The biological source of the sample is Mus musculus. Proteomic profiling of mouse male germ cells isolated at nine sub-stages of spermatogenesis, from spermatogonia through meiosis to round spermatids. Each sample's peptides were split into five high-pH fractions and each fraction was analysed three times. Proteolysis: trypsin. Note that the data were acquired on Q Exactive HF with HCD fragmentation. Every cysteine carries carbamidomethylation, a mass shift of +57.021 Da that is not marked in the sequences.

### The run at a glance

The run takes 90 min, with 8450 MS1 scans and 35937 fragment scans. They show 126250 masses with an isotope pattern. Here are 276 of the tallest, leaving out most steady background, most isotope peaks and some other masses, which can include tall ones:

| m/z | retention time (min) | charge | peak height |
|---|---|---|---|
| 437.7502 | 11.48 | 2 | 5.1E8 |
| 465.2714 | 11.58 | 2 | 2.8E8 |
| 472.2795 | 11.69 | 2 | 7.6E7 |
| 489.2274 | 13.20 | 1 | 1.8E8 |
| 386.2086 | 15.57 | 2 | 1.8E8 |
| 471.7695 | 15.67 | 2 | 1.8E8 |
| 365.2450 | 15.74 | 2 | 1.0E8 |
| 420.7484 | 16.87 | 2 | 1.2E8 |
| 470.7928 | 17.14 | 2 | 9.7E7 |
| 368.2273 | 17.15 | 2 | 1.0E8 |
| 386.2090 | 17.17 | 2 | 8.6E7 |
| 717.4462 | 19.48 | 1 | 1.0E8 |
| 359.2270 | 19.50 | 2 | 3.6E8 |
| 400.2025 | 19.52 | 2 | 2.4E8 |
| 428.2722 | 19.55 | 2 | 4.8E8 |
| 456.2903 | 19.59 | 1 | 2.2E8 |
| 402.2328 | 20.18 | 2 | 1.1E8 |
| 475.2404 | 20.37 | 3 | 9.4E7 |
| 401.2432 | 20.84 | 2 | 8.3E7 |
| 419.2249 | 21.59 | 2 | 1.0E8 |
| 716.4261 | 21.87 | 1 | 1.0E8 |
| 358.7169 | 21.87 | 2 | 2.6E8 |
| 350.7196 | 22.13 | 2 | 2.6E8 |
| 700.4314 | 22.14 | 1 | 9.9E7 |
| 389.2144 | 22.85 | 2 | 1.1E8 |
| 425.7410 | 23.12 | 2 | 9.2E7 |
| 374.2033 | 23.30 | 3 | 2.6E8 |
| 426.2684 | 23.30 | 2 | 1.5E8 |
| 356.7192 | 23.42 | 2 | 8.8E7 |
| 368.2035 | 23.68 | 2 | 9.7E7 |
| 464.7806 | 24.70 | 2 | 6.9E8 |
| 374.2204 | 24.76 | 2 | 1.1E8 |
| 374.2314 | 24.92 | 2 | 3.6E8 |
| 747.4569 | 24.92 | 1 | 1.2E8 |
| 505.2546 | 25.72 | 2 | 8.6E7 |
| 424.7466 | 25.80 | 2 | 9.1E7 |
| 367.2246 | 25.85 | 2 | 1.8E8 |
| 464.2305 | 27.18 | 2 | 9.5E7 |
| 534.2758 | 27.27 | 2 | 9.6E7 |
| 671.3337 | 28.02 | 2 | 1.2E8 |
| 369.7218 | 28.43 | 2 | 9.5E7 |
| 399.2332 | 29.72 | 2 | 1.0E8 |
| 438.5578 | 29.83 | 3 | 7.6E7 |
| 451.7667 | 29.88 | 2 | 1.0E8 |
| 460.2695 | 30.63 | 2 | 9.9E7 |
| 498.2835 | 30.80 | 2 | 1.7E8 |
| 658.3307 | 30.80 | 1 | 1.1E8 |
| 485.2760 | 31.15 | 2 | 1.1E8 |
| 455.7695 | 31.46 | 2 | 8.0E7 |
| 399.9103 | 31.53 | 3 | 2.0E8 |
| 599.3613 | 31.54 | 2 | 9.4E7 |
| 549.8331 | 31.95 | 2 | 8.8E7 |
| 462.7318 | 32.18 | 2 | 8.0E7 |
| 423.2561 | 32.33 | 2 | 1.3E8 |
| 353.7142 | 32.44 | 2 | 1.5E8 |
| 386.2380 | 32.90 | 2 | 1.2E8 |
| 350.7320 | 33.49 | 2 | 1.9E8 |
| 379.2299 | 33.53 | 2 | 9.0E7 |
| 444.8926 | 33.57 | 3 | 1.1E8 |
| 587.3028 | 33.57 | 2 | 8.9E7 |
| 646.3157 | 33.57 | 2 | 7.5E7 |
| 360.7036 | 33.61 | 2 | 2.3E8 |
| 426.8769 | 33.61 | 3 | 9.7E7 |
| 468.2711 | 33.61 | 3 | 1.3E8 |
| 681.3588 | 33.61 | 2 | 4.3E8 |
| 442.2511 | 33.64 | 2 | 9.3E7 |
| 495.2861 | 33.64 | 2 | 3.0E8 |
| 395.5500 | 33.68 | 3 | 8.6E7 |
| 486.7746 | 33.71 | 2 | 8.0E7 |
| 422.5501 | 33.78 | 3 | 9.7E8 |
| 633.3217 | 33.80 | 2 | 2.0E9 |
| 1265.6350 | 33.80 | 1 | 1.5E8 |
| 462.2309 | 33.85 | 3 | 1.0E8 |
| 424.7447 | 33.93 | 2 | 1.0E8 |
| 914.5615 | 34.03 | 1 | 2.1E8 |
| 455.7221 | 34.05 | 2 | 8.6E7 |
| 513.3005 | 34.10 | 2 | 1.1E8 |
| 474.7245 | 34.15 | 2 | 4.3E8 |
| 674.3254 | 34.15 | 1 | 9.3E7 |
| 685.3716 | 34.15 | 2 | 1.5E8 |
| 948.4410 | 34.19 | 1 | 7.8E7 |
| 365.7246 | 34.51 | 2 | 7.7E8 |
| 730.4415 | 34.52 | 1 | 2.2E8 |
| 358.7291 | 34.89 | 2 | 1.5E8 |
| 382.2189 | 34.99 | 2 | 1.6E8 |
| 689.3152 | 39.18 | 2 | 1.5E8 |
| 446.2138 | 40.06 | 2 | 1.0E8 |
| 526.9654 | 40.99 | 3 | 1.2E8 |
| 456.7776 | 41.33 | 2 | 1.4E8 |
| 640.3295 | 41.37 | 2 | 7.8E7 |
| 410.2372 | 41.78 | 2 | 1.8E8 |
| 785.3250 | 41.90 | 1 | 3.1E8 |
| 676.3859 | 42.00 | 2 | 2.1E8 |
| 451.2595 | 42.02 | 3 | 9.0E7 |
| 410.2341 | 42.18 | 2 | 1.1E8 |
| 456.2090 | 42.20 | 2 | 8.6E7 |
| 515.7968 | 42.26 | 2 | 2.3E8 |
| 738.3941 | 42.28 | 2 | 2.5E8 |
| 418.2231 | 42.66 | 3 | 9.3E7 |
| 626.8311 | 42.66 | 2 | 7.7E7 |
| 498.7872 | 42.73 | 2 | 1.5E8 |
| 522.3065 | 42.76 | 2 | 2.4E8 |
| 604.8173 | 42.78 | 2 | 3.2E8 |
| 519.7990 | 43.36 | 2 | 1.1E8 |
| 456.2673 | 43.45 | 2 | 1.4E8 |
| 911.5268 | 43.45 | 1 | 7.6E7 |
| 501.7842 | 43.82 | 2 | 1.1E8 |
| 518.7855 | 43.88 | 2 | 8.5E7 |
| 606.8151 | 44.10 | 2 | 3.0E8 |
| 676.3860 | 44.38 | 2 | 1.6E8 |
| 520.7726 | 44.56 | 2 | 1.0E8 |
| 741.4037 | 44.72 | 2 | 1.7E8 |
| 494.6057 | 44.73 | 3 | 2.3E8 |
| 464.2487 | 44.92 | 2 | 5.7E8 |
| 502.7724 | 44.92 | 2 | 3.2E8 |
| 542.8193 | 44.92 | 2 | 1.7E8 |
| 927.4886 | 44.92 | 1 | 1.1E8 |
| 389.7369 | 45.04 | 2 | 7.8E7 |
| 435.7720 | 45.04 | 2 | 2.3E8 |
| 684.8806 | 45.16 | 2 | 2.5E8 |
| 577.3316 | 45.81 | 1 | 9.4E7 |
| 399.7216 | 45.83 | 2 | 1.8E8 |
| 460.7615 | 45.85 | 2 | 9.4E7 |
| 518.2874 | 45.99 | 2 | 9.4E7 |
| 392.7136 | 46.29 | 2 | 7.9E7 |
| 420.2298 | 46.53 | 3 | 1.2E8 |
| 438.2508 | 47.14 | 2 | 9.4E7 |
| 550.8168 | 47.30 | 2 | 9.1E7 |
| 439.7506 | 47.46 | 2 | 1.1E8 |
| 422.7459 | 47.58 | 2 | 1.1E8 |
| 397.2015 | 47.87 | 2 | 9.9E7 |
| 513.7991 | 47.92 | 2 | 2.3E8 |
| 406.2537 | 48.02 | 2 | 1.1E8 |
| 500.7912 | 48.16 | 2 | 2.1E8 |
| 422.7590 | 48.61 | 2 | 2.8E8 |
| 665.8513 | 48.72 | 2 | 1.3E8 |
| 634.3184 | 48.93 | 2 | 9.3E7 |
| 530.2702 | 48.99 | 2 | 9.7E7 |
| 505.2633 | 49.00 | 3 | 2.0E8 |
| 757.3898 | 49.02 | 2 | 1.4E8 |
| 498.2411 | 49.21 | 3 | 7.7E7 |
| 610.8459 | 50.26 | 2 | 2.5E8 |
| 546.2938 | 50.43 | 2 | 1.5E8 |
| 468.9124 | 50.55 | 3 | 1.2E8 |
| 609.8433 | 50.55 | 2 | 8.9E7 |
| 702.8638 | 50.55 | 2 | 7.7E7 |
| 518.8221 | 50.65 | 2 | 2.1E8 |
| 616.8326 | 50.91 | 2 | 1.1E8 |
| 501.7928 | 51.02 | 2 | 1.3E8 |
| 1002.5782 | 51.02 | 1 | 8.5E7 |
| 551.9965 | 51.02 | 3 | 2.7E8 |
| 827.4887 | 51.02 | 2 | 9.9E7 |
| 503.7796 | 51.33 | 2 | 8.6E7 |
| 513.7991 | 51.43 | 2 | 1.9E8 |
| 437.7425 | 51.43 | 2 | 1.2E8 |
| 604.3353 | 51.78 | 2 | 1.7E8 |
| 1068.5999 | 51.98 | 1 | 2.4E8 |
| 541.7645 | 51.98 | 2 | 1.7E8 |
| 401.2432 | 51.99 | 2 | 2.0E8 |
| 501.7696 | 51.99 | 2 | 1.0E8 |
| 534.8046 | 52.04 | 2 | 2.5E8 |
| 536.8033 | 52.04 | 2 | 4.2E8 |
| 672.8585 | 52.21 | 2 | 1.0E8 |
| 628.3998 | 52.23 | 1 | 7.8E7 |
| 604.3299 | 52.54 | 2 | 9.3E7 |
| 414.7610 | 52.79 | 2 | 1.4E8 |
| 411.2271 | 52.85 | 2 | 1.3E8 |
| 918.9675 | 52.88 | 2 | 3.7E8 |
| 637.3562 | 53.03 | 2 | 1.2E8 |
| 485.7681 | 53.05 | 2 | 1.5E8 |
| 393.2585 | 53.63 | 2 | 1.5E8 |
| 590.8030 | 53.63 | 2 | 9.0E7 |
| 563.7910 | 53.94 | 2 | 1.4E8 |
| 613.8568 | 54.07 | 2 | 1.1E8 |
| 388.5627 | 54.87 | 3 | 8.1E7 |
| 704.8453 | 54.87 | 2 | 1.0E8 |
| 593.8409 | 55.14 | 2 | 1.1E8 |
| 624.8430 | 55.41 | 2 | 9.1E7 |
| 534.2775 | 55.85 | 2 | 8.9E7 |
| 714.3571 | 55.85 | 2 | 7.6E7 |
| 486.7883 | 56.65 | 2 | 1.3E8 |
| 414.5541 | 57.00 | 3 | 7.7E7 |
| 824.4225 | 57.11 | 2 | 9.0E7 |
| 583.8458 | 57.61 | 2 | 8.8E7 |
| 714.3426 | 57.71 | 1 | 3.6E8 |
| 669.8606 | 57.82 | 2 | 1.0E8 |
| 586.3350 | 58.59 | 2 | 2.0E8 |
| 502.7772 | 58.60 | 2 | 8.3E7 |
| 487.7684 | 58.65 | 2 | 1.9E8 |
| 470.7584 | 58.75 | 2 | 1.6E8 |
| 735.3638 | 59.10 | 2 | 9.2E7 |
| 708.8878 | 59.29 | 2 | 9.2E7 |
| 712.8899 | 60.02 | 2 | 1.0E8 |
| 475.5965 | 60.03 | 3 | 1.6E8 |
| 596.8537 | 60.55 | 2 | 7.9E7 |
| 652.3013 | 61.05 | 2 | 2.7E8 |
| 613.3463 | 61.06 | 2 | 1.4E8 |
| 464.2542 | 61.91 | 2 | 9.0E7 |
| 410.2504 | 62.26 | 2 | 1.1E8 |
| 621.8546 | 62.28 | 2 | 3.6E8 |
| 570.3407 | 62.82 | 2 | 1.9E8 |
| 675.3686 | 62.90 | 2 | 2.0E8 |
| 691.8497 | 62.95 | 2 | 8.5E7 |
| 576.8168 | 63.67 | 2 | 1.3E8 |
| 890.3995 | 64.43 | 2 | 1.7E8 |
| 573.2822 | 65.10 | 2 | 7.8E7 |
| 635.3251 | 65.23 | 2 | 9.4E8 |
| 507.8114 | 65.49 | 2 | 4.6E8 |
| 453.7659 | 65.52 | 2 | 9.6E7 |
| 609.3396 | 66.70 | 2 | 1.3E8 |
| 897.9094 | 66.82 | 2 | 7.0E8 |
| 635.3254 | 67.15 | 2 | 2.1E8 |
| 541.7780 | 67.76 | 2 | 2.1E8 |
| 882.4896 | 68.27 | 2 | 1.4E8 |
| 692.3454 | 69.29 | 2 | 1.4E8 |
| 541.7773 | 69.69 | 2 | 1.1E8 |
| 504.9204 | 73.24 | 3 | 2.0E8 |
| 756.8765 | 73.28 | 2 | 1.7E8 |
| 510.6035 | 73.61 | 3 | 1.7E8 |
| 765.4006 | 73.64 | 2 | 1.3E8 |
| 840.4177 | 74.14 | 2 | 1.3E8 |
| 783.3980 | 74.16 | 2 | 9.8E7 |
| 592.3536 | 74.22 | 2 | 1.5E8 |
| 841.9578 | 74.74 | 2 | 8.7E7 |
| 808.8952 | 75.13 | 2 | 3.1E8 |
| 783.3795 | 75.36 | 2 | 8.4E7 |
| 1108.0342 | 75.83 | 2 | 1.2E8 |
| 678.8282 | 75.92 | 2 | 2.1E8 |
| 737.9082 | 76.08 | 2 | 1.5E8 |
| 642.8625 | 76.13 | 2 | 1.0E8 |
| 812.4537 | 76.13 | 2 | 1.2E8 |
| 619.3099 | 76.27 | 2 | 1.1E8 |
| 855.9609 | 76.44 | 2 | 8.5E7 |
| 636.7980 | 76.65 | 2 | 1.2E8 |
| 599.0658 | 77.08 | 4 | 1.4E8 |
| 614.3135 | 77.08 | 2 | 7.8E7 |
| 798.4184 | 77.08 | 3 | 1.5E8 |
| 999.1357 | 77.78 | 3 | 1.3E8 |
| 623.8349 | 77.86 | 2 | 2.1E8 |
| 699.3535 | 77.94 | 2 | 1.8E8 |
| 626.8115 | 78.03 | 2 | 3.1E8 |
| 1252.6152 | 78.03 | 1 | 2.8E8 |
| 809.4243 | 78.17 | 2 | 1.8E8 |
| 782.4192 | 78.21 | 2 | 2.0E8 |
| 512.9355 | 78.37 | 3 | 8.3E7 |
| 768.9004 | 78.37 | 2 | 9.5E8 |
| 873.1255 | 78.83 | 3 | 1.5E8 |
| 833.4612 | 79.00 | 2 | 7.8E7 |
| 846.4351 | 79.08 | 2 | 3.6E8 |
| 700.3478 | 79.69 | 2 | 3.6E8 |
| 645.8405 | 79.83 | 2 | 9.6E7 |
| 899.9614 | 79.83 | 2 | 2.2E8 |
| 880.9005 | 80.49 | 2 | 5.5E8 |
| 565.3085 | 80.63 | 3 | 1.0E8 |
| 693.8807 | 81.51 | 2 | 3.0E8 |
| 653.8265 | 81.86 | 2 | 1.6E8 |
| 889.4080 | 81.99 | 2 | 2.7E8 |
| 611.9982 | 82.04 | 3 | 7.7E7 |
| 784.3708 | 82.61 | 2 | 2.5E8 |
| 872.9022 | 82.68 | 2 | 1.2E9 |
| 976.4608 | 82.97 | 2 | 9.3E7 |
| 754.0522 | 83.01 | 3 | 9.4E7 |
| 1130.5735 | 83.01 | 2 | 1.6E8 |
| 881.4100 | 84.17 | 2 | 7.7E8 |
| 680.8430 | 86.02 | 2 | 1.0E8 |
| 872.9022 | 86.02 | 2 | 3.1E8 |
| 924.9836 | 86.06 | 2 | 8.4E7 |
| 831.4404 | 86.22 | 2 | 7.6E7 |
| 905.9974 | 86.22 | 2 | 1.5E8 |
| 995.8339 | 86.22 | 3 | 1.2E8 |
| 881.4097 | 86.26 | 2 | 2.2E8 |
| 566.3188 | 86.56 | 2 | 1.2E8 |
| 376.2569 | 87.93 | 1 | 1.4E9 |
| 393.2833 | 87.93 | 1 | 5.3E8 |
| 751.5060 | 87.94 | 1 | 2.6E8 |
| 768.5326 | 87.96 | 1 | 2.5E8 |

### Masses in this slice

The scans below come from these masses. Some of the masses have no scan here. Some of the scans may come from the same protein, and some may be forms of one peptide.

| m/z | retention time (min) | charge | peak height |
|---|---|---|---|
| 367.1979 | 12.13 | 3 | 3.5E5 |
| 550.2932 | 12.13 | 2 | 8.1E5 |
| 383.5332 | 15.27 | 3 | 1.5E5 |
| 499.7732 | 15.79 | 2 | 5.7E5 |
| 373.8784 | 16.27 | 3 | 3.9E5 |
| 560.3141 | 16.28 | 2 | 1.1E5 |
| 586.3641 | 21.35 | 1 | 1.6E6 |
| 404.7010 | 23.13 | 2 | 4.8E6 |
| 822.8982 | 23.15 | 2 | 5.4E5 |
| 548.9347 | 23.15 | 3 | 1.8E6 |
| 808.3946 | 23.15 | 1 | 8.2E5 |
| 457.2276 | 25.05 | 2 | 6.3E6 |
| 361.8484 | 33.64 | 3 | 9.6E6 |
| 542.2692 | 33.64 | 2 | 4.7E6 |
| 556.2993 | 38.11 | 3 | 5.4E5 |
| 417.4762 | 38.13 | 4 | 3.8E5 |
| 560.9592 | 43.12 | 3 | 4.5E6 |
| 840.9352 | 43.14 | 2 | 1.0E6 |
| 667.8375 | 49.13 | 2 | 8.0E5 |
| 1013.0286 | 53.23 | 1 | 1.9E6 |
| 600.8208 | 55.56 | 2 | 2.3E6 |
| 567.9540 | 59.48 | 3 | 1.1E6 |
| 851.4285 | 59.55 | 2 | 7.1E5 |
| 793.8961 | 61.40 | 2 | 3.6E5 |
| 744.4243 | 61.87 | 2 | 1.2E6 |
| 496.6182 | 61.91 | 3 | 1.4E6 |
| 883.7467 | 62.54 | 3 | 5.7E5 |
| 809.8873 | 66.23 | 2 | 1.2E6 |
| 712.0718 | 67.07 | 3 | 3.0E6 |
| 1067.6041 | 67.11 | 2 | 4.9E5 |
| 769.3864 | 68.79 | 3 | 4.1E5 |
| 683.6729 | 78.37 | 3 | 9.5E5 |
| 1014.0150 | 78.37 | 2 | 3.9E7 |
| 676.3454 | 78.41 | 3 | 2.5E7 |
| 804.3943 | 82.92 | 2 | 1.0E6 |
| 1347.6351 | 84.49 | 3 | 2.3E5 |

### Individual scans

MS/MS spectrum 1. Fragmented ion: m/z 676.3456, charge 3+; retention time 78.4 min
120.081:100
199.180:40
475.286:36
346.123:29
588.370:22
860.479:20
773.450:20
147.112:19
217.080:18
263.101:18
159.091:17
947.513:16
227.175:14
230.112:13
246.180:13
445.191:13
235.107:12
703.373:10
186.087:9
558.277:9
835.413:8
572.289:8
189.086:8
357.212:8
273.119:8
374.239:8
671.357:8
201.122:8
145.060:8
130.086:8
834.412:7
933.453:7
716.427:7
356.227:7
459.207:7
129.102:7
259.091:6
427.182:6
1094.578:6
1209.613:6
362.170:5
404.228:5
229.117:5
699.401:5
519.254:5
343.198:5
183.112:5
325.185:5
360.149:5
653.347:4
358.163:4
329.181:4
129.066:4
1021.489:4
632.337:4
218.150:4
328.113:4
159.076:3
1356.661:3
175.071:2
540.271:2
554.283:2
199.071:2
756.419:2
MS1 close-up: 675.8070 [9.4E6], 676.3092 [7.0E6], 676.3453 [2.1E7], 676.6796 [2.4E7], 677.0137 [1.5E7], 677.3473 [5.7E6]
Matches:
#1 LLSEEVFDFSSGQITQVK 99%
Protein: Exportin-1 (Xpo1, Q6P5F9)
Annotation:
120.081 → immonium F
199.180 → a2
475.286 → y4
346.123 → int. SEE
588.370 → y5
860.479 → y8
773.450 → y7
147.112 → y1
217.080 → int. SE
263.101 → int. FD
947.513 → y9
227.175 → b2
230.112 → int. TQ
246.180 → y2
445.191 → int. SEEV
235.107 → int. FS
186.087 → int. GQ
572.289 → b5
189.086 → int. SE-CO
357.212 → y3-NH3
273.119 → int. SGQ
374.239 → y3
671.357 → b6
201.122 → int. LS
145.060 → int. SG
130.086 → y1-NH3
933.453 → b8
716.427 → y6
356.227 → y3-H2O
459.207 → int. LSEE
129.102 → y1-H2O
259.091 → int. EE
1094.578 → y10
1209.613 → y11
362.170 → int. VFD
229.117 → int. EV
699.401 → y6-NH3
343.198 → int. QIT
183.112 → int. LS-H2O
325.185 → int. QIT-H2O
360.149 → int. SSGQ
653.347 → b6-H2O
358.163 → int. EEV
329.181 → int. TQV
328.113 → int. SEE-H2O
175.071 → int. SS
554.283 → b5-H2O
199.071 → int. SE-H2O
756.419 → y7-NH3

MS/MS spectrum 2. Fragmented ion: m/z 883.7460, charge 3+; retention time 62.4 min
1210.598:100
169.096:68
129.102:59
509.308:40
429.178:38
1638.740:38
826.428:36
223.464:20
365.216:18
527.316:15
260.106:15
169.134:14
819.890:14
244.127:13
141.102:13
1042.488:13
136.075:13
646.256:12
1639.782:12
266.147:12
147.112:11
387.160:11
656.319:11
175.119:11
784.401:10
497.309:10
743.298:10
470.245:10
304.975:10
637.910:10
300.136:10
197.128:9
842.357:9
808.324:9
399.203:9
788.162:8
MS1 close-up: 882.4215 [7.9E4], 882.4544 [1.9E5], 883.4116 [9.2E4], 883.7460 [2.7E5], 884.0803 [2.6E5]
Matches:
#1 VCSGNQPAPVPAMEPATDGLWAHSR isolated at M+1 90%
Protein: BRCA1-associated RING domain protein 1 (Bard1, O70445)
Annotation:
1210.598 → y11
429.178 → int. PAME
1638.740 → y15
826.428 → y7
365.216 → int. PAPV
260.106 → b2
819.890 → y15 2+
1042.488 → y9
646.256 → b6
266.147 → int. PAP
387.160 → int. SGNQ
656.319 → y5
175.119 → y1
470.245 → y4
300.136 → int. PAM
399.203 → y3

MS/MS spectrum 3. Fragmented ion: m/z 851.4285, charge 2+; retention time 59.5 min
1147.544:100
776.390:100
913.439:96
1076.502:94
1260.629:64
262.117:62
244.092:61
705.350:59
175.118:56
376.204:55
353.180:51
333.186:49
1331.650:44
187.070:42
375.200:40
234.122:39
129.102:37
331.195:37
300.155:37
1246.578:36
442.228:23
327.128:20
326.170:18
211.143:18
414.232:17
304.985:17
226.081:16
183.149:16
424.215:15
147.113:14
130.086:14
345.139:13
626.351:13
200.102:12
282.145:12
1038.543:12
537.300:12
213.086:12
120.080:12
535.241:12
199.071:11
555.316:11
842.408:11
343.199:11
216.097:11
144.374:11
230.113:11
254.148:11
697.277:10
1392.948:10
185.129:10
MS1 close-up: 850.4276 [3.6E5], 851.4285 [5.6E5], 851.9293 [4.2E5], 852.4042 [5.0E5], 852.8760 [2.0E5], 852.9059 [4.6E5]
Matches:
#1 EGLAALAYHAGLSDSAR 99%
Protein: RecQ-like DNA helicase BLM (Blm, O88700)
Annotation:
1147.544 → y11
776.390 → y8
913.439 → y9
1076.502 → y10
1260.629 → y12
705.350 → y7
175.118 → y1
353.180 → b4-H2O
333.186 → y3
1331.650 → y13
187.070 → b2
300.155 → b3
442.228 → b5
414.232 → a5
424.215 → b5-H2O
626.351 → b7
282.145 → b3-H2O
537.300 → b6-H2O
535.241 → y5
555.316 → b6
185.129 → int. LA

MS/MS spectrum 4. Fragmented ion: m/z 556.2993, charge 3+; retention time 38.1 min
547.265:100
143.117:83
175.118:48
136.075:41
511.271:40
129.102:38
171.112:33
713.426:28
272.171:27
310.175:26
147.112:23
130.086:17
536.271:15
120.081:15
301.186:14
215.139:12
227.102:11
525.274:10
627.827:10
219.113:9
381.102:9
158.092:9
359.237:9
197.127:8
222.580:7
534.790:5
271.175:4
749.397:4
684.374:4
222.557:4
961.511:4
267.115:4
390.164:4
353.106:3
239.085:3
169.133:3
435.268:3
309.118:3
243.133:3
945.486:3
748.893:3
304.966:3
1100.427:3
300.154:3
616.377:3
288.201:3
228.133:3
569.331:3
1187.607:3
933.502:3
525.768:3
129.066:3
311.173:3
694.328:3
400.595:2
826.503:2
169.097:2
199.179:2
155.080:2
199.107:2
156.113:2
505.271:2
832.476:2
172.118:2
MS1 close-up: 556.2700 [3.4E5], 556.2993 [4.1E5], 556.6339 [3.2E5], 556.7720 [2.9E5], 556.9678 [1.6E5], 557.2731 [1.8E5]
Matches:
#1 GIELAVRPHSAPEYK 99%
Protein: Zinc phosphodiesterase ELAC protein 2 (Elac2, Q80Y81)
Annotation:
143.117 → a2
136.075 → immonium Y
129.102 → y1-H2O
171.112 → b2
310.175 → y2
147.112 → y1
130.086 → y1-NH3
536.271 → y4
627.827 → y11 2+
749.397 → y13 2+ 13C
684.374 → y12 2+
390.164 → int. PEY
748.893 → y13 2+
300.154 → b3

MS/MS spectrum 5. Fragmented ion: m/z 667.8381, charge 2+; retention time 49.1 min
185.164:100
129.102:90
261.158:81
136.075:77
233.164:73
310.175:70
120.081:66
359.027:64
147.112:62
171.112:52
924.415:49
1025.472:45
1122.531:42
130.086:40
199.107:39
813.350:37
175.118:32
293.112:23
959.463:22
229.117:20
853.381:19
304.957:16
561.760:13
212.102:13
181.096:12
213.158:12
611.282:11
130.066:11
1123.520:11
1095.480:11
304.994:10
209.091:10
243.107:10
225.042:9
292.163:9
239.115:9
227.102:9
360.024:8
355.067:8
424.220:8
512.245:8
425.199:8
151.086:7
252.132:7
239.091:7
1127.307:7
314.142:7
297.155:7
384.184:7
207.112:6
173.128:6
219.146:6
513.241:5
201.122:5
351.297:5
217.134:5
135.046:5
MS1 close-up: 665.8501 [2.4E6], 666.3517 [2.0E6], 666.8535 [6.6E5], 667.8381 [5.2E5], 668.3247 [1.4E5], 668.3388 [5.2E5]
Matches:
#1 VIPTANQWDYK 99%
Protein: Inositol 1,4,5-trisphosphate-gated calcium channel ITPR3 (Itpr3, P70227)
Annotation:
185.164 → a2
129.102 → y1-H2O
136.075 → immonium Y
310.175 → y2
147.112 → y1
924.415 → y7
1025.472 → y8
1122.531 → y9
130.086 → y1-NH3
853.381 → y6
561.760 → y9 2+
213.158 → b2
611.282 → y4
292.163 → y2-H2O
512.245 → int. PTANQ
425.199 → y3
314.142 → int. ANQ
384.184 → int. PTAN
513.241 → y8 2+

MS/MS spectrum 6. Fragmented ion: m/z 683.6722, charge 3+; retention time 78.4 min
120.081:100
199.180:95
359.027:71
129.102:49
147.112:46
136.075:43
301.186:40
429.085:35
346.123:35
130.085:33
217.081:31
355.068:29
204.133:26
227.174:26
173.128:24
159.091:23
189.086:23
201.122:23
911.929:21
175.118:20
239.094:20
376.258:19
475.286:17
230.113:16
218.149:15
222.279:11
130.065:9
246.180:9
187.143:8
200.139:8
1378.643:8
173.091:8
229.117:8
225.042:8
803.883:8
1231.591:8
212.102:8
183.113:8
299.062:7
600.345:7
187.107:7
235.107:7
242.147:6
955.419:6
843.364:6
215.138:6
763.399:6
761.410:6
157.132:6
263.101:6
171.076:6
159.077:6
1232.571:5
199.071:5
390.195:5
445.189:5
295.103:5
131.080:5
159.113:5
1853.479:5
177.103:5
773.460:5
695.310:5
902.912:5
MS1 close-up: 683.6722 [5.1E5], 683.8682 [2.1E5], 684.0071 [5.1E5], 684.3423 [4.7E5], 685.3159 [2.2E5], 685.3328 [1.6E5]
Matches:
#1 LLSEEVFDFSSGQITQVK and a sodium ion in place of a proton (+21.982 Da), position not fixed by the fragments 40%
#2 none of these 60%
Protein: Exportin-1 (Xpo1, Q6P5F9), if the peptide is right
Annotation:
120.081 → immonium F
199.180 → a2
129.102 → y1-H2O
147.112 → y1
346.123 → int. SEE
130.085 → y1-NH3
227.174 → b2
911.929 → y16 2+
475.286 → y4
246.180 → y2
1378.643 → y12
803.883 → y14 2+
1231.591 → y11
955.419 → b8
445.189 → int. SEEV
773.460 → y7
902.912 → y16-H2O 2+

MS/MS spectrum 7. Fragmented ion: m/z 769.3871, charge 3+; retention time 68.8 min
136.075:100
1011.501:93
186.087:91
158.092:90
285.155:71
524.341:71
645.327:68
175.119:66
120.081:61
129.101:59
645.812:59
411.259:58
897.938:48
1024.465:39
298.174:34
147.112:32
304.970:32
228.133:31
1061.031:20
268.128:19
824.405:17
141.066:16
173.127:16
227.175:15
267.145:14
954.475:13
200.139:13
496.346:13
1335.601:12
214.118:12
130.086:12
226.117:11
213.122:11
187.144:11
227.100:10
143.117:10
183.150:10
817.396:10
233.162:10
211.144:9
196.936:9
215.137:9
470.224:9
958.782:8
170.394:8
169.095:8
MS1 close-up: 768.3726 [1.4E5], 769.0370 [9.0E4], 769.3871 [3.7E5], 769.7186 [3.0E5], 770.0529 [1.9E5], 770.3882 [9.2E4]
Matches:
#1 NAVNIFGVRPVDYTDNENIR 90%
Protein: BRCA1-associated RING domain protein 1 (Bard1, O70445)
Annotation:
136.075 → immonium Y
1011.501 → y17 2+
186.087 → b2
158.092 → a2
285.155 → b3
645.327 → y5
175.119 → y1
120.081 → immonium F
897.938 → y15 2+
1024.465 → y8
228.133 → int. NI
1061.031 → y18 2+
268.128 → b3-NH3
824.405 → y14 2+
267.145 → b3-H2O
954.475 → y16 2+
200.139 → int. NI-CO
1335.601 → y11
214.118 → int. VN

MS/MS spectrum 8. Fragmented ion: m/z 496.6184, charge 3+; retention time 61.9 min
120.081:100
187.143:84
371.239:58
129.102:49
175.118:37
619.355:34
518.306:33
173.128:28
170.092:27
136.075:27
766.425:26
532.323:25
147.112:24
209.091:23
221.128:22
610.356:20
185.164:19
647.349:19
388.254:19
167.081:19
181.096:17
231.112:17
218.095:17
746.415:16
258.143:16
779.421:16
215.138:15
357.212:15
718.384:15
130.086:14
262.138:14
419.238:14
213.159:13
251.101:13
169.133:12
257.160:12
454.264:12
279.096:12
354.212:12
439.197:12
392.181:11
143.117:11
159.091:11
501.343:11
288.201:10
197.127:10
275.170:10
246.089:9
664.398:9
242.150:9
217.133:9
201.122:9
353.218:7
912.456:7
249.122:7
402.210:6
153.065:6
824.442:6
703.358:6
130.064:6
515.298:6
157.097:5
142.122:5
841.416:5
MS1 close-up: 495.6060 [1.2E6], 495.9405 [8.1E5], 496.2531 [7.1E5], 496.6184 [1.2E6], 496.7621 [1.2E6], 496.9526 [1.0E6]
Matches:
#1 KIDPVGVDYILQK 99%
Protein: Bridge-like lipid transfer protein family member 1 (Bltp1, A2AAE1)
Annotation:
129.102 → y1-H2O
136.075 → immonium Y
147.112 → y1
610.356 → b6
388.254 → y3
258.143 → y2-NH3
779.421 → y6
357.212 → b3
130.086 → y1-NH3
257.160 → y2-H2O
454.264 → b4
501.343 → y4
275.170 → y2
664.398 → y5
824.442 → b8

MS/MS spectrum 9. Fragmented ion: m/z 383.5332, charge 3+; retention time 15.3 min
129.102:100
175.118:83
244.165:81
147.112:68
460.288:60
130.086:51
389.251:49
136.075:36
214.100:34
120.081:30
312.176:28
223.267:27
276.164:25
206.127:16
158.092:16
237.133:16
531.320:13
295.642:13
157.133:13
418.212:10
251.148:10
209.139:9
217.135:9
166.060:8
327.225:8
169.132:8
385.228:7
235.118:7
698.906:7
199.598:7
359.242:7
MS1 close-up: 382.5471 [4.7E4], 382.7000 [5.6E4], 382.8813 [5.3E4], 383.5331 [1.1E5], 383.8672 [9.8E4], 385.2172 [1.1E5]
Matches: unidentified

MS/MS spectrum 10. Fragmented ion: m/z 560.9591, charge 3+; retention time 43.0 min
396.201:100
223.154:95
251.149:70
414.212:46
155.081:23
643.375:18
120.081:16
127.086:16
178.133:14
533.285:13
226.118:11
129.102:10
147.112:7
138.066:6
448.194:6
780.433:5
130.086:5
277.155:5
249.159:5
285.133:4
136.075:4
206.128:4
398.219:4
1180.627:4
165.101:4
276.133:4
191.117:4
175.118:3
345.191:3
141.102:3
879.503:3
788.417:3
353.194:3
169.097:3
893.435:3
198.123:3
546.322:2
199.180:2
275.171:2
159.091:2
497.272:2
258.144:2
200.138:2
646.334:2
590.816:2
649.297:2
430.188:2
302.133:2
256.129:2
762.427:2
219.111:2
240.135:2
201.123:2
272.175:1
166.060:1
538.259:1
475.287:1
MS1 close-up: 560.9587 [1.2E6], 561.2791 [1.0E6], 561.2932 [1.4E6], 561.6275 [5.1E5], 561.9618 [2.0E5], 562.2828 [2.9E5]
Matches:
#1 GPAFQSDVVHPASLQK 99%
Protein: Autophagy-related protein 2 homolog B (Atg2b, Q80XK6)
Annotation:
155.081 → b2
643.375 → y6
120.081 → immonium F
127.086 → a2
226.118 → b3
129.102 → y1-H2O
147.112 → y1
780.433 → y7
130.086 → y1-NH3
1180.627 → y11
879.503 → y8
198.123 → a3
546.322 → y5
275.171 → y2
497.272 → int. PASLQ
258.144 → y2-NH3
646.334 → y12-NH3 2+
590.816 → y11 2+
430.188 → int. QSDV
302.133 → int. SDV
256.129 → int. PAS
762.427 → y7-H2O
475.287 → y4

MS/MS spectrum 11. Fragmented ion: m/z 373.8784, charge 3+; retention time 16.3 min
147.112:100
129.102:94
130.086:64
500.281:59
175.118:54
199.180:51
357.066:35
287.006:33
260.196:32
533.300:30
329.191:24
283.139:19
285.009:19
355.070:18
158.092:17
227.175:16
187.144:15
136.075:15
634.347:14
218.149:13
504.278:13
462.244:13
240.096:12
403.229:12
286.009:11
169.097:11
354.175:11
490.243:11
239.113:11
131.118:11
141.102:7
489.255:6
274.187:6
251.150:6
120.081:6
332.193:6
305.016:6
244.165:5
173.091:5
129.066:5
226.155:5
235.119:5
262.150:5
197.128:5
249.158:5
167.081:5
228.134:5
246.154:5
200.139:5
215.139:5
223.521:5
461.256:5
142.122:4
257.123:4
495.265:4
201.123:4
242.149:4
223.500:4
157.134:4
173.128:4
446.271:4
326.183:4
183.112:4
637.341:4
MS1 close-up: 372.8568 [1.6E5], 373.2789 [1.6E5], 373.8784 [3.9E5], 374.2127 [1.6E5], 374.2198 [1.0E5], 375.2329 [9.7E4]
Matches:
#1 IQQLHPANAK 99%
Protein: SUMO-interacting motif-containing protein 1 (Simc1, E9Q6E9)
Annotation:
147.112 → y1
129.102 → y1-H2O
130.086 → y1-NH3
500.281 → y5
283.139 → int. PAN
218.149 → y2
403.229 → y4
354.175 → int. PANA
332.193 → y3
200.139 → y2-H2O
257.123 → int. ANA
495.265 → y9-NH3 2+
201.123 → y2-NH3
242.149 → b2
637.341 → y6

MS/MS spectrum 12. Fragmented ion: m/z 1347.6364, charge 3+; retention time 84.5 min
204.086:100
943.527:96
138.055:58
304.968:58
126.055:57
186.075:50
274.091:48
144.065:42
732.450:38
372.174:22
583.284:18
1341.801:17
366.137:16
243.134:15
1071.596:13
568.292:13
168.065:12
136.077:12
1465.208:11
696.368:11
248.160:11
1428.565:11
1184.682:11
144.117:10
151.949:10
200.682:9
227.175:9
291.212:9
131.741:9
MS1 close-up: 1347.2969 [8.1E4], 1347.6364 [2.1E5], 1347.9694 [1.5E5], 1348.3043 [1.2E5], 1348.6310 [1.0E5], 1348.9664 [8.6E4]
Matches:
#1 LEELTPSSSSAFSSTSAESDMYYGQSLLQPGEWIITK isolated at M+1 60%
#2 none of these 40%
Protein: Bridge-like lipid transfer protein family member 1 (Bltp1, A2AAE1), if the peptide is right
Annotation:
943.527 → y8
372.174 → b3
243.134 → b2
1071.596 → y9
568.292 → b5-H2O
136.077 → immonium Y
696.368 → int. PGEWII
248.160 → y2
1184.682 → y10

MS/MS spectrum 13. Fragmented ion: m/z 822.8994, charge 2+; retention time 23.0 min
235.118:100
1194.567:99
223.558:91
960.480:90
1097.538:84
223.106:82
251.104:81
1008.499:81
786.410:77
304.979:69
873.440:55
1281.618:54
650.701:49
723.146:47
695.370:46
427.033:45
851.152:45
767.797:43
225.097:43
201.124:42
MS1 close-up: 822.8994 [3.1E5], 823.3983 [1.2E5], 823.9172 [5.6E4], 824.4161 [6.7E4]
Matches:
#1 SYISPHSSPSQTPTR 99%
Protein: a variant or close relative of Autophagy-related protein 2 homolog B (Atg2b, Q80XK6)
Annotation:
235.118 → int. PH
1194.567 → y11
960.480 → y9
1097.538 → y10
223.106 → a2
251.104 → b2
786.410 → y7
873.440 → y8
1281.618 → y12
225.097 → int. HS
201.124 → int. IS

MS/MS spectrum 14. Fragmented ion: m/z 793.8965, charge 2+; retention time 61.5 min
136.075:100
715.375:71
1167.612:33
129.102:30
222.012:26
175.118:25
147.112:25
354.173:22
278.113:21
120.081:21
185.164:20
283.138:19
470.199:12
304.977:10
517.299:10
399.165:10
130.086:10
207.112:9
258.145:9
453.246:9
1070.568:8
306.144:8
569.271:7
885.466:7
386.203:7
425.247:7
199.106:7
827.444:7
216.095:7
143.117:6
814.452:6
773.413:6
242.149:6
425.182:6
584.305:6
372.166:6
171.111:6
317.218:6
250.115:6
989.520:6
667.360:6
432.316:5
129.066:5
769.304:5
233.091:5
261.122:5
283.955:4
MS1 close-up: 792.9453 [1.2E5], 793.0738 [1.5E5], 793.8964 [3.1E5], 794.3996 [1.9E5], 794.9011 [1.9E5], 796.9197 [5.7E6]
Matches:
#1 AAYNPGQAVPWN[Deamidated]AVK 95%
Protein: Cell cycle and apoptosis regulator protein 2 (Ccar2, Q8VDP4)
Annotation:
136.075 → immonium Y
715.375 → y6
1167.612 → y11
129.102 → y1-H2O
147.112 → y1
354.173 → int. PGQA
278.113 → int. YN
283.138 → int. PGQ
470.199 → int. PWN[Deamidated]A
399.165 → int. PWN[Deamidated]
130.086 → y1-NH3
453.246 → int. PGQAV
1070.568 → y10
306.144 → b3
569.271 → int. PWN[Deamidated]AV
143.117 → int. AV-CO
814.452 → y7
584.305 → y11 2+
171.111 → int. AV
317.218 → y3
250.115 → int. YN-CO

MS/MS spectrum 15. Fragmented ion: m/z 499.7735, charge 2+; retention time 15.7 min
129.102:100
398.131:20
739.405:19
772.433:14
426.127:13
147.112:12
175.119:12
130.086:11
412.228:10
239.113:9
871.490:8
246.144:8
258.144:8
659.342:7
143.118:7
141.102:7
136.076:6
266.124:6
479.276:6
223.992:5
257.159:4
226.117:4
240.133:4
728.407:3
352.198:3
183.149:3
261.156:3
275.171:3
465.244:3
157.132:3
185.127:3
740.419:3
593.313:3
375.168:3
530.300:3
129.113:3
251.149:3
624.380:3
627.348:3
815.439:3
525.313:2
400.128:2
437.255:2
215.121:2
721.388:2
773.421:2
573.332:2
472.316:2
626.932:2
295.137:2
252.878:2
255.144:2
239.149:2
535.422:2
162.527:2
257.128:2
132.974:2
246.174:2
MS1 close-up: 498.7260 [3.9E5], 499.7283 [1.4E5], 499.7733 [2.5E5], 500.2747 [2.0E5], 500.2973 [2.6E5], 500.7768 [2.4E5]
Matches:
#1 MKDVLHQK 99%
Protein: Bridge-like lipid transfer protein family member 1 (Bltp1, A2AAE1)
Annotation:
129.102 → y1-H2O
739.405 → y6
147.112 → y1
130.086 → y1-NH3
412.228 → y3
258.144 → y2-NH3
257.159 → y2-H2O
275.171 → y2
375.168 → b3
624.380 → y5
525.313 → y4
721.388 → y6-H2O

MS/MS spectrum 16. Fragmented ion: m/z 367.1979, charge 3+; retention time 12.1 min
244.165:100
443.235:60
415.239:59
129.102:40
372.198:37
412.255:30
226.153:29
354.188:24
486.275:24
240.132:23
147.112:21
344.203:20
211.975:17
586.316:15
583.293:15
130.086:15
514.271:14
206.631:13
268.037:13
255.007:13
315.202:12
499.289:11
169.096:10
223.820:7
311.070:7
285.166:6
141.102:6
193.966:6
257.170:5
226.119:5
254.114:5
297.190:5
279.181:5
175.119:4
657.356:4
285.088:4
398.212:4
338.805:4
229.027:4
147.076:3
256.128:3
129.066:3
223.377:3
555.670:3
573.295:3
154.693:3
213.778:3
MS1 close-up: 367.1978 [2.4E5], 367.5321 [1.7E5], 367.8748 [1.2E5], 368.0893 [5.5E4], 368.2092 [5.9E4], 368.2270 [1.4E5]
Matches:
#1 RGASAASSPAPK 99%
Protein: H1.10 linker histone (H1f10, A0A991ENW0)
Annotation:
244.165 → y2
443.235 → b5
415.239 → a5
129.102 → y1-H2O
372.198 → b4
412.255 → y4
226.153 → y2-H2O
354.188 → b4-H2O
486.275 → a6
147.112 → y1
344.203 → a4
586.316 → y6
583.293 → b7-H2O
130.086 → y1-NH3
514.271 → b6
206.631 → y4 2+
315.202 → y3
499.289 → y5
169.096 → int. PA
285.166 → b3
141.102 → int. PA-CO
257.170 → a3
297.190 → y3-H2O
657.356 → y7
256.128 → int. SPA
129.066 → int. GA

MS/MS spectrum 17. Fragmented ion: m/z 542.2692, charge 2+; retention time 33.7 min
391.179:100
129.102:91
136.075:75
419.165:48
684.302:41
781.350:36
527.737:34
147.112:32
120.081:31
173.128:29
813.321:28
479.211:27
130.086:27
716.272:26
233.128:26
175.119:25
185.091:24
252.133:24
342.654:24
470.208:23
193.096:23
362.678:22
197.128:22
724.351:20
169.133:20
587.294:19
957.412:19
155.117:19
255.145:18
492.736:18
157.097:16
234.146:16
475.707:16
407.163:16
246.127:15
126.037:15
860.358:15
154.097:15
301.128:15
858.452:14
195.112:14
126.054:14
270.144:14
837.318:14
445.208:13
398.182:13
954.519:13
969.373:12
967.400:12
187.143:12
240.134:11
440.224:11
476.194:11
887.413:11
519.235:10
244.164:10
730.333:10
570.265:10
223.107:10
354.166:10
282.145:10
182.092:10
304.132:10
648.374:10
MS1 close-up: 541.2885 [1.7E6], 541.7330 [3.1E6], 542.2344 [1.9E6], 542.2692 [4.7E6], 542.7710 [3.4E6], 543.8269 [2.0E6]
Matches:
#1 VPYHFANHV 99%
Protein: Palmitoyltransferase ZDHHC21 (Zdhhc21, Q9D270)
Annotation:
136.075 → immonium Y
120.081 → immonium F
362.678 → y6 2+
197.128 → b2
724.351 → y6
169.133 → a2
587.294 → y5
255.145 → y2
492.736 → y8 2+
398.182 → int. PYH
440.224 → y4
887.413 → y7
519.235 → int. YHFA
730.333 → int. PYHFAN
570.265 → y5-NH3
354.166 → y6-NH3 2+

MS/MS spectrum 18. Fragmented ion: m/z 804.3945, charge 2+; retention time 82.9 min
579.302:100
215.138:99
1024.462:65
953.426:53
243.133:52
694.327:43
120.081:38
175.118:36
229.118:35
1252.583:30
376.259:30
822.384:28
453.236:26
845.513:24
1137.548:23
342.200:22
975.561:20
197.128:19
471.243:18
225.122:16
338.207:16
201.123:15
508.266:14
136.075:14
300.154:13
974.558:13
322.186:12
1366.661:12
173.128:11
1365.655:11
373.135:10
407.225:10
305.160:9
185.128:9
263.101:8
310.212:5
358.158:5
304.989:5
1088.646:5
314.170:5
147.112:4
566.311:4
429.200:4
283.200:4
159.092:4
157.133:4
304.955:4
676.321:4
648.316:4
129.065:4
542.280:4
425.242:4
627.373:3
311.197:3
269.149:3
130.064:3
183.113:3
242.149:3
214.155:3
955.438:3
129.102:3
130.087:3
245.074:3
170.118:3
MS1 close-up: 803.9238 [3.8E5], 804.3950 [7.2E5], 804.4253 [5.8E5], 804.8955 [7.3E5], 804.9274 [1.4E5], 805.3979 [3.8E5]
Matches:
#1 ELLDLAMQN[Deamidated]AWFR 99%
Protein: ATP-dependent RNA helicase DDX42 (Ddx42, Q810A7)
Annotation:
579.302 → y4
215.138 → a2
1024.462 → y8
953.426 → y7
243.133 → b2
694.327 → y5
120.081 → immonium F
175.118 → y1
229.118 → int. LD
1252.583 → y10
822.384 → y6
453.236 → b4-H2O
1137.548 → y9
342.200 → int. LLD
471.243 → b4
225.122 → b2-H2O
338.207 → b3-H2O
201.123 → int. LD-CO
508.266 → y3
300.154 → int. DLA
322.186 → y2
1366.661 → y11 13C
1365.655 → y11
305.160 → y2-NH3
185.128 → int. LA
566.311 → b5-H2O
159.092 → immonium W
157.133 → int. LA-CO

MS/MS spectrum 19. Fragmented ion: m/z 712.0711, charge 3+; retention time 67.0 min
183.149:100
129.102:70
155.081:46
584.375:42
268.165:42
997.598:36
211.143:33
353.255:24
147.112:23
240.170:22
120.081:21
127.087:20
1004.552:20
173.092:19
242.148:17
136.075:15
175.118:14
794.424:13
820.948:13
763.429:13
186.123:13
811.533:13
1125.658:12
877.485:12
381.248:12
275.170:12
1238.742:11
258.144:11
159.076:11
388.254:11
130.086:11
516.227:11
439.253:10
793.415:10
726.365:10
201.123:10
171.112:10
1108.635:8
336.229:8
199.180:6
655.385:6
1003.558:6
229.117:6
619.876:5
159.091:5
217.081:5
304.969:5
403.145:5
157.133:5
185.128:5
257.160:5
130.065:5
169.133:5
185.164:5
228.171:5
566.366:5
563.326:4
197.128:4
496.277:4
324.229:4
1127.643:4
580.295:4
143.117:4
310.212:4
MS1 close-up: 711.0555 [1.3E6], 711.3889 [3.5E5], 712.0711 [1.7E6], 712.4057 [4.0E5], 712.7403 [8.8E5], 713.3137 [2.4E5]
Matches:
#1 IGPILDTN[Deamidated]ALQGEVKPVLQK 95%
Protein: Serine/threonine-protein phosphatase 2A 65 kDa regulatory subunit A beta isoform (Ppp2r1b, Q7TNP2)
Annotation:
129.102 → y1-H2O
584.375 → y5
268.165 → b3
997.598 → y9
353.255 → a4
147.112 → y1
240.170 → a3
820.948 → y15 2+
763.429 → y14 2+
811.533 → y7
1125.658 → y10
877.485 → y16 2+
381.248 → b4
275.170 → y2
1238.742 → y11
258.144 → y2-NH3
388.254 → y3
130.086 → y1-NH3
439.253 → int. PILD
171.112 → b2
1108.635 → y10-NH3
619.876 → y11 2+
403.145 → int. DTN[Deamidated]A
257.160 → y2-H2O
563.326 → y10 2+
324.229 → int. PIL
143.117 → a2
310.212 → int. PVL

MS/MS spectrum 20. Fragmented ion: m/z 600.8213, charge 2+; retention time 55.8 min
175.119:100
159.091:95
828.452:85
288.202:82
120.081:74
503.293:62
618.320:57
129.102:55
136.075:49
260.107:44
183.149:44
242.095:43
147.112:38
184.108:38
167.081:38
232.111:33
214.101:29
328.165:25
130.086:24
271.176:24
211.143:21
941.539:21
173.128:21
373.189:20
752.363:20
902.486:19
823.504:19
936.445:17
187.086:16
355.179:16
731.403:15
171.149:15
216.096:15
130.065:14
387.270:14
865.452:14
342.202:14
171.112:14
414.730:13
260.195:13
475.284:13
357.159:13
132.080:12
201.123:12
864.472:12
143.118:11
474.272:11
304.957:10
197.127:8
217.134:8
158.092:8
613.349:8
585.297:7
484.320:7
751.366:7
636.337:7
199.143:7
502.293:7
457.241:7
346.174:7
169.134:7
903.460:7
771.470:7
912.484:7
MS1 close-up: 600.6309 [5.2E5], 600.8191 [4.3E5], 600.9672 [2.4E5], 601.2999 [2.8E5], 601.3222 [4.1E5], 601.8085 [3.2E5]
Matches:
#1 QMLPLN[Deamidated]TNIR 90%
#2 QMLPLNTN[Deamidated]IR 10%
Protein: Exportin-1 (Xpo1, Q6P5F9)
Annotation (top candidate):
175.119 → y1
828.452 → y7
288.202 → y2
503.293 → y4
618.320 → y5
260.107 → b2
242.095 → b2-H2O
232.111 → a2
271.176 → y2-NH3
941.539 → y8
373.189 → b3
355.179 → b3-H2O
731.403 → y6
414.730 → y7 2+
158.092 → y1-NH3

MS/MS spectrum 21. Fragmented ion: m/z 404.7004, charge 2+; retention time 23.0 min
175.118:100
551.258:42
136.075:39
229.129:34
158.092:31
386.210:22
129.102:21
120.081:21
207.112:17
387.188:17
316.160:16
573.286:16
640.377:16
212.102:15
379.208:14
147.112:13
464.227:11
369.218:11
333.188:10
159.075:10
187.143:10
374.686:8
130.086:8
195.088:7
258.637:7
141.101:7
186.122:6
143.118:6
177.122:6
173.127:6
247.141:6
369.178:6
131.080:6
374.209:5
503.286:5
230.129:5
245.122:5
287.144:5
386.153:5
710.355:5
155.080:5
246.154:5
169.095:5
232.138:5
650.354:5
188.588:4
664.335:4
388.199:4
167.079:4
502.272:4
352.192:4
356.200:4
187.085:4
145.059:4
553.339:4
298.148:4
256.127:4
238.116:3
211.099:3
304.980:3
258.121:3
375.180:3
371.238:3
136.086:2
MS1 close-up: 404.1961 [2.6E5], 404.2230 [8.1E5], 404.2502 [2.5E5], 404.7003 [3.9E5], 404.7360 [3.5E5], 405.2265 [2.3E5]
Matches:
#1 SGLSMASR 99%
Protein: Adenosine deaminase domain-containing protein 1 (Adad1, Q5SUE7)
Annotation:
175.118 → y1
551.258 → y5
158.092 → y1-NH3
316.160 → y3-NH3
464.227 → y4
333.188 → y3
245.122 → y2-NH3
664.335 → y6
145.059 → b2

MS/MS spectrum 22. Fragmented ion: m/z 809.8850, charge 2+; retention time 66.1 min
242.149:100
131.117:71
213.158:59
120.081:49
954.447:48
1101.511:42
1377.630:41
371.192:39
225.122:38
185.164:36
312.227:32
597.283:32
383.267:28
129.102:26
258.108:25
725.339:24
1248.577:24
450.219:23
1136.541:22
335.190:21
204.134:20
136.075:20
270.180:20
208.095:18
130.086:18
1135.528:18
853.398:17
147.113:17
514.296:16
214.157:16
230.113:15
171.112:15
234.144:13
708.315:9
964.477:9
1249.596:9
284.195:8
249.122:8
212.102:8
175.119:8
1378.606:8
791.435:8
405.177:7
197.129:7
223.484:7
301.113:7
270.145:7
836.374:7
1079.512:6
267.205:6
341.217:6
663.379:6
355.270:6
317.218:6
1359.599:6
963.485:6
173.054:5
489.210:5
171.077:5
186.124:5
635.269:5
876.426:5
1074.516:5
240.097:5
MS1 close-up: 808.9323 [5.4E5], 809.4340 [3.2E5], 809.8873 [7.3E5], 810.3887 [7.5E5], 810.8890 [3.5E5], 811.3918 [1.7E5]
Matches:
#1 LQEFFTQQFDTSK 99%
Protein: Bridge-like lipid transfer protein family member 1 (Bltp1, A2AAE1)
Annotation:
242.149 → b2
120.081 → immonium F
954.447 → y8
1101.511 → y9
1377.630 → y11
371.192 → b3
225.122 → b2-NH3
597.283 → y5
129.102 → y1-H2O
258.108 → int. QE
725.339 → y6
1248.577 → y10
450.219 → y4
335.190 → y3
130.086 → y1-NH3
853.398 → y7
147.113 → y1
214.157 → a2
230.113 → int. TQ
234.144 → y2
708.315 → y6-NH3
249.122 → int. FT
212.102 → int. TQ-H2O
405.177 → int. QEF
836.374 → y7-NH3
1359.599 → y11-H2O
876.426 → b7-H2O
240.097 → int. QE-H2O

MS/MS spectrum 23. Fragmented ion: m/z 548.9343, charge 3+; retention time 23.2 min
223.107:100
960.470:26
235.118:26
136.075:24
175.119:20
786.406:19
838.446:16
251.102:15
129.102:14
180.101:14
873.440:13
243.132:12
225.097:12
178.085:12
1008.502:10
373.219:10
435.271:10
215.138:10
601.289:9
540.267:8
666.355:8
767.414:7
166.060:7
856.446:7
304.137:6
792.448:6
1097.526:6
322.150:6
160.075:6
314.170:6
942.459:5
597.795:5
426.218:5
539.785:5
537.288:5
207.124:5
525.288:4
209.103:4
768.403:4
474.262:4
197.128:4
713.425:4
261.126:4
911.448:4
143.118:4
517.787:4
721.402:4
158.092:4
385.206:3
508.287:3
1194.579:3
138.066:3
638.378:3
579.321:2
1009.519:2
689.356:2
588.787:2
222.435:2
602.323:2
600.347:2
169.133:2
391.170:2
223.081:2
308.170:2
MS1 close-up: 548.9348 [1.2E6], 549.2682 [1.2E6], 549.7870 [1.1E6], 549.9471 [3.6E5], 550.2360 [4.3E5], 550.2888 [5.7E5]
The same neutral mass as scan 13, at another charge and at about the same time. Recurring here: that scan's b2, y7, y8, y9, y10 and y11.
Matches:
#1 SYISPHSSPSQTPTR 99%
Protein: a variant or close relative of Autophagy-related protein 2 homolog B (Atg2b, Q80XK6)
Annotation:
223.107 → a2
960.470 → y9
235.118 → int. PH
136.075 → immonium Y
175.119 → y1
786.406 → y7
251.102 → b2
873.440 → y8
225.097 → int. HS
373.219 → y3
540.267 → y10-H2O 2+
304.137 → int. SPH-H2O
1097.526 → y10
322.150 → int. SPH
942.459 → y9-H2O
597.795 → y11 2+
207.124 → int. PH-CO
768.403 → y7-H2O
474.262 → y4
158.092 → y1-NH3
1194.579 → y11
689.356 → y6
588.787 → y11-H2O 2+
602.323 → y5
Likely interfering peptide: LEAAIAM[Oxidation]AHR (2+, m/z 549.79): b2 243.132, b3 314.170, b4 385.206, y5 601.289, y8 856.446

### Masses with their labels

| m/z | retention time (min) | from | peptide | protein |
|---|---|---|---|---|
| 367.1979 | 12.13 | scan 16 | RGASAASSPAPK | H1f10 |
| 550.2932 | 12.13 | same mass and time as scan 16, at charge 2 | RGASAASSPAPK | H1f10 |
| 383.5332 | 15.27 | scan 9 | unlabelled | - |
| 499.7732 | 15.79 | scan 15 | MKDVLHQK | Bltp1 |
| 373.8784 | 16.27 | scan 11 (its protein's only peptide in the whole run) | IQQLHPANAK | Simc1 (rests on one peptide) |
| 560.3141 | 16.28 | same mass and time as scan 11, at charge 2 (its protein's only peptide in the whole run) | IQQLHPANAK | Simc1 (rests on one peptide) |
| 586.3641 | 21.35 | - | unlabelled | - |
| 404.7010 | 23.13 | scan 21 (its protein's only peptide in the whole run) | SGLSMASR | Adad1 (rests on one peptide) |
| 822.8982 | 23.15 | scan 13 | SYISPHSSPSQTPTR | a variant or close relative of Atg2b |
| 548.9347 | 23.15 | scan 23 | SYISPHSSPSQTPTR | a variant or close relative of Atg2b |
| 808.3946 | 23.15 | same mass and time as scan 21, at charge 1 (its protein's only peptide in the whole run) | SGLSMASR | Adad1 (rests on one peptide) |
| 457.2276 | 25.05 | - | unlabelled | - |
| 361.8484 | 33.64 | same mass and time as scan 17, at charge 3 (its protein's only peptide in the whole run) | VPYHFANHV | Zdhhc21 (rests on one peptide) |
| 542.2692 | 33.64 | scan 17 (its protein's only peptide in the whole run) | VPYHFANHV | Zdhhc21 (rests on one peptide) |
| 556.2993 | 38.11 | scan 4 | GIELAVRPHSAPEYK | Elac2 |
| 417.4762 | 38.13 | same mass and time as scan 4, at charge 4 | GIELAVRPHSAPEYK | Elac2 |
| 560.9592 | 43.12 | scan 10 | GPAFQSDVVHPASLQK | Atg2b |
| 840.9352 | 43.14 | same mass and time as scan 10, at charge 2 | GPAFQSDVVHPASLQK | Atg2b |
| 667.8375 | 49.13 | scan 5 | VIPTANQWDYK | Itpr3 |
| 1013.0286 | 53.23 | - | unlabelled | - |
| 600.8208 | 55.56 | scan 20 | QMLPLN[Deamidated]TNIR (site uncertain) | Xpo1 |
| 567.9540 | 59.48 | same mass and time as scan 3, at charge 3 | EGLAALAYHAGLSDSAR | Blm |
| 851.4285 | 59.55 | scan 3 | EGLAALAYHAGLSDSAR | Blm |
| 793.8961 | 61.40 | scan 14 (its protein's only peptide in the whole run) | AAYNPGQAVPWN[Deamidated]AVK | Ccar2 (rests on one peptide) |
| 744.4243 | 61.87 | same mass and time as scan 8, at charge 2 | KIDPVGVDYILQK | Bltp1 |
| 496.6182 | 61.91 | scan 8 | KIDPVGVDYILQK | Bltp1 |
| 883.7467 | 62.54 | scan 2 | VCSGNQPAPVPAMEPATDGLWAHSR isolated at M+1 | Bard1 |
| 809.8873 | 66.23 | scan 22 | LQEFFTQQFDTSK | Bltp1 |
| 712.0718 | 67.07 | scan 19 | IGPILDTN[Deamidated]ALQGEVKPVLQK | Ppp2r1b |
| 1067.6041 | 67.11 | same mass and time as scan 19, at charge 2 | IGPILDTN[Deamidated]ALQGEVKPVLQK | Ppp2r1b |
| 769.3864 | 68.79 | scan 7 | NAVNIFGVRPVDYTDNENIR | Bard1 |
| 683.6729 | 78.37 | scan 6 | LLSEEVFDFSSGQITQVK with a sodium ion in place of a proton (+21.982 Da); the site is not settled (only a guess) | Xpo1, if the peptide is right |
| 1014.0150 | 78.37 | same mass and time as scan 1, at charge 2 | LLSEEVFDFSSGQITQVK | Xpo1 |
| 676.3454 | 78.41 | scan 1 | LLSEEVFDFSSGQITQVK | Xpo1 |
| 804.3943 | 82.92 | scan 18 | ELLDLAMQN[Deamidated]AWFR | Ddx42 |
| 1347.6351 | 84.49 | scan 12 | LEELTPSSSSAFSSTSAESDMYYGQSLLQPGEWIITK isolated at M+1 (uncertain) | Bltp1, if the peptide is right |

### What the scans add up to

- Scans 1 and 20: 2 peptides of Exportin-1 (Xpo1, Q6P5F9). These scans cover residues 173-190 and 296-305 of its 1071 residues. Scan 6 may belong here too.
- Scans 2 and 7: 2 peptides of BRCA1-associated RING domain protein 1 (Bard1, O70445). These scans cover residues 8-32 and 509-528 of its 765 residues.
- Scans 8, 15 and 22: 3 peptides of Bridge-like lipid transfer protein family member 1 (Bltp1, A2AAE1). These scans cover residues 2814-2821, 4576-4588 and 4942-4954 of its 5005 residues. Scan 12 may belong here too.
- Scans 10, 13 and 23: 2 peptides of Autophagy-related protein 2 homolog B (Atg2b, Q80XK6) or of its close relatives.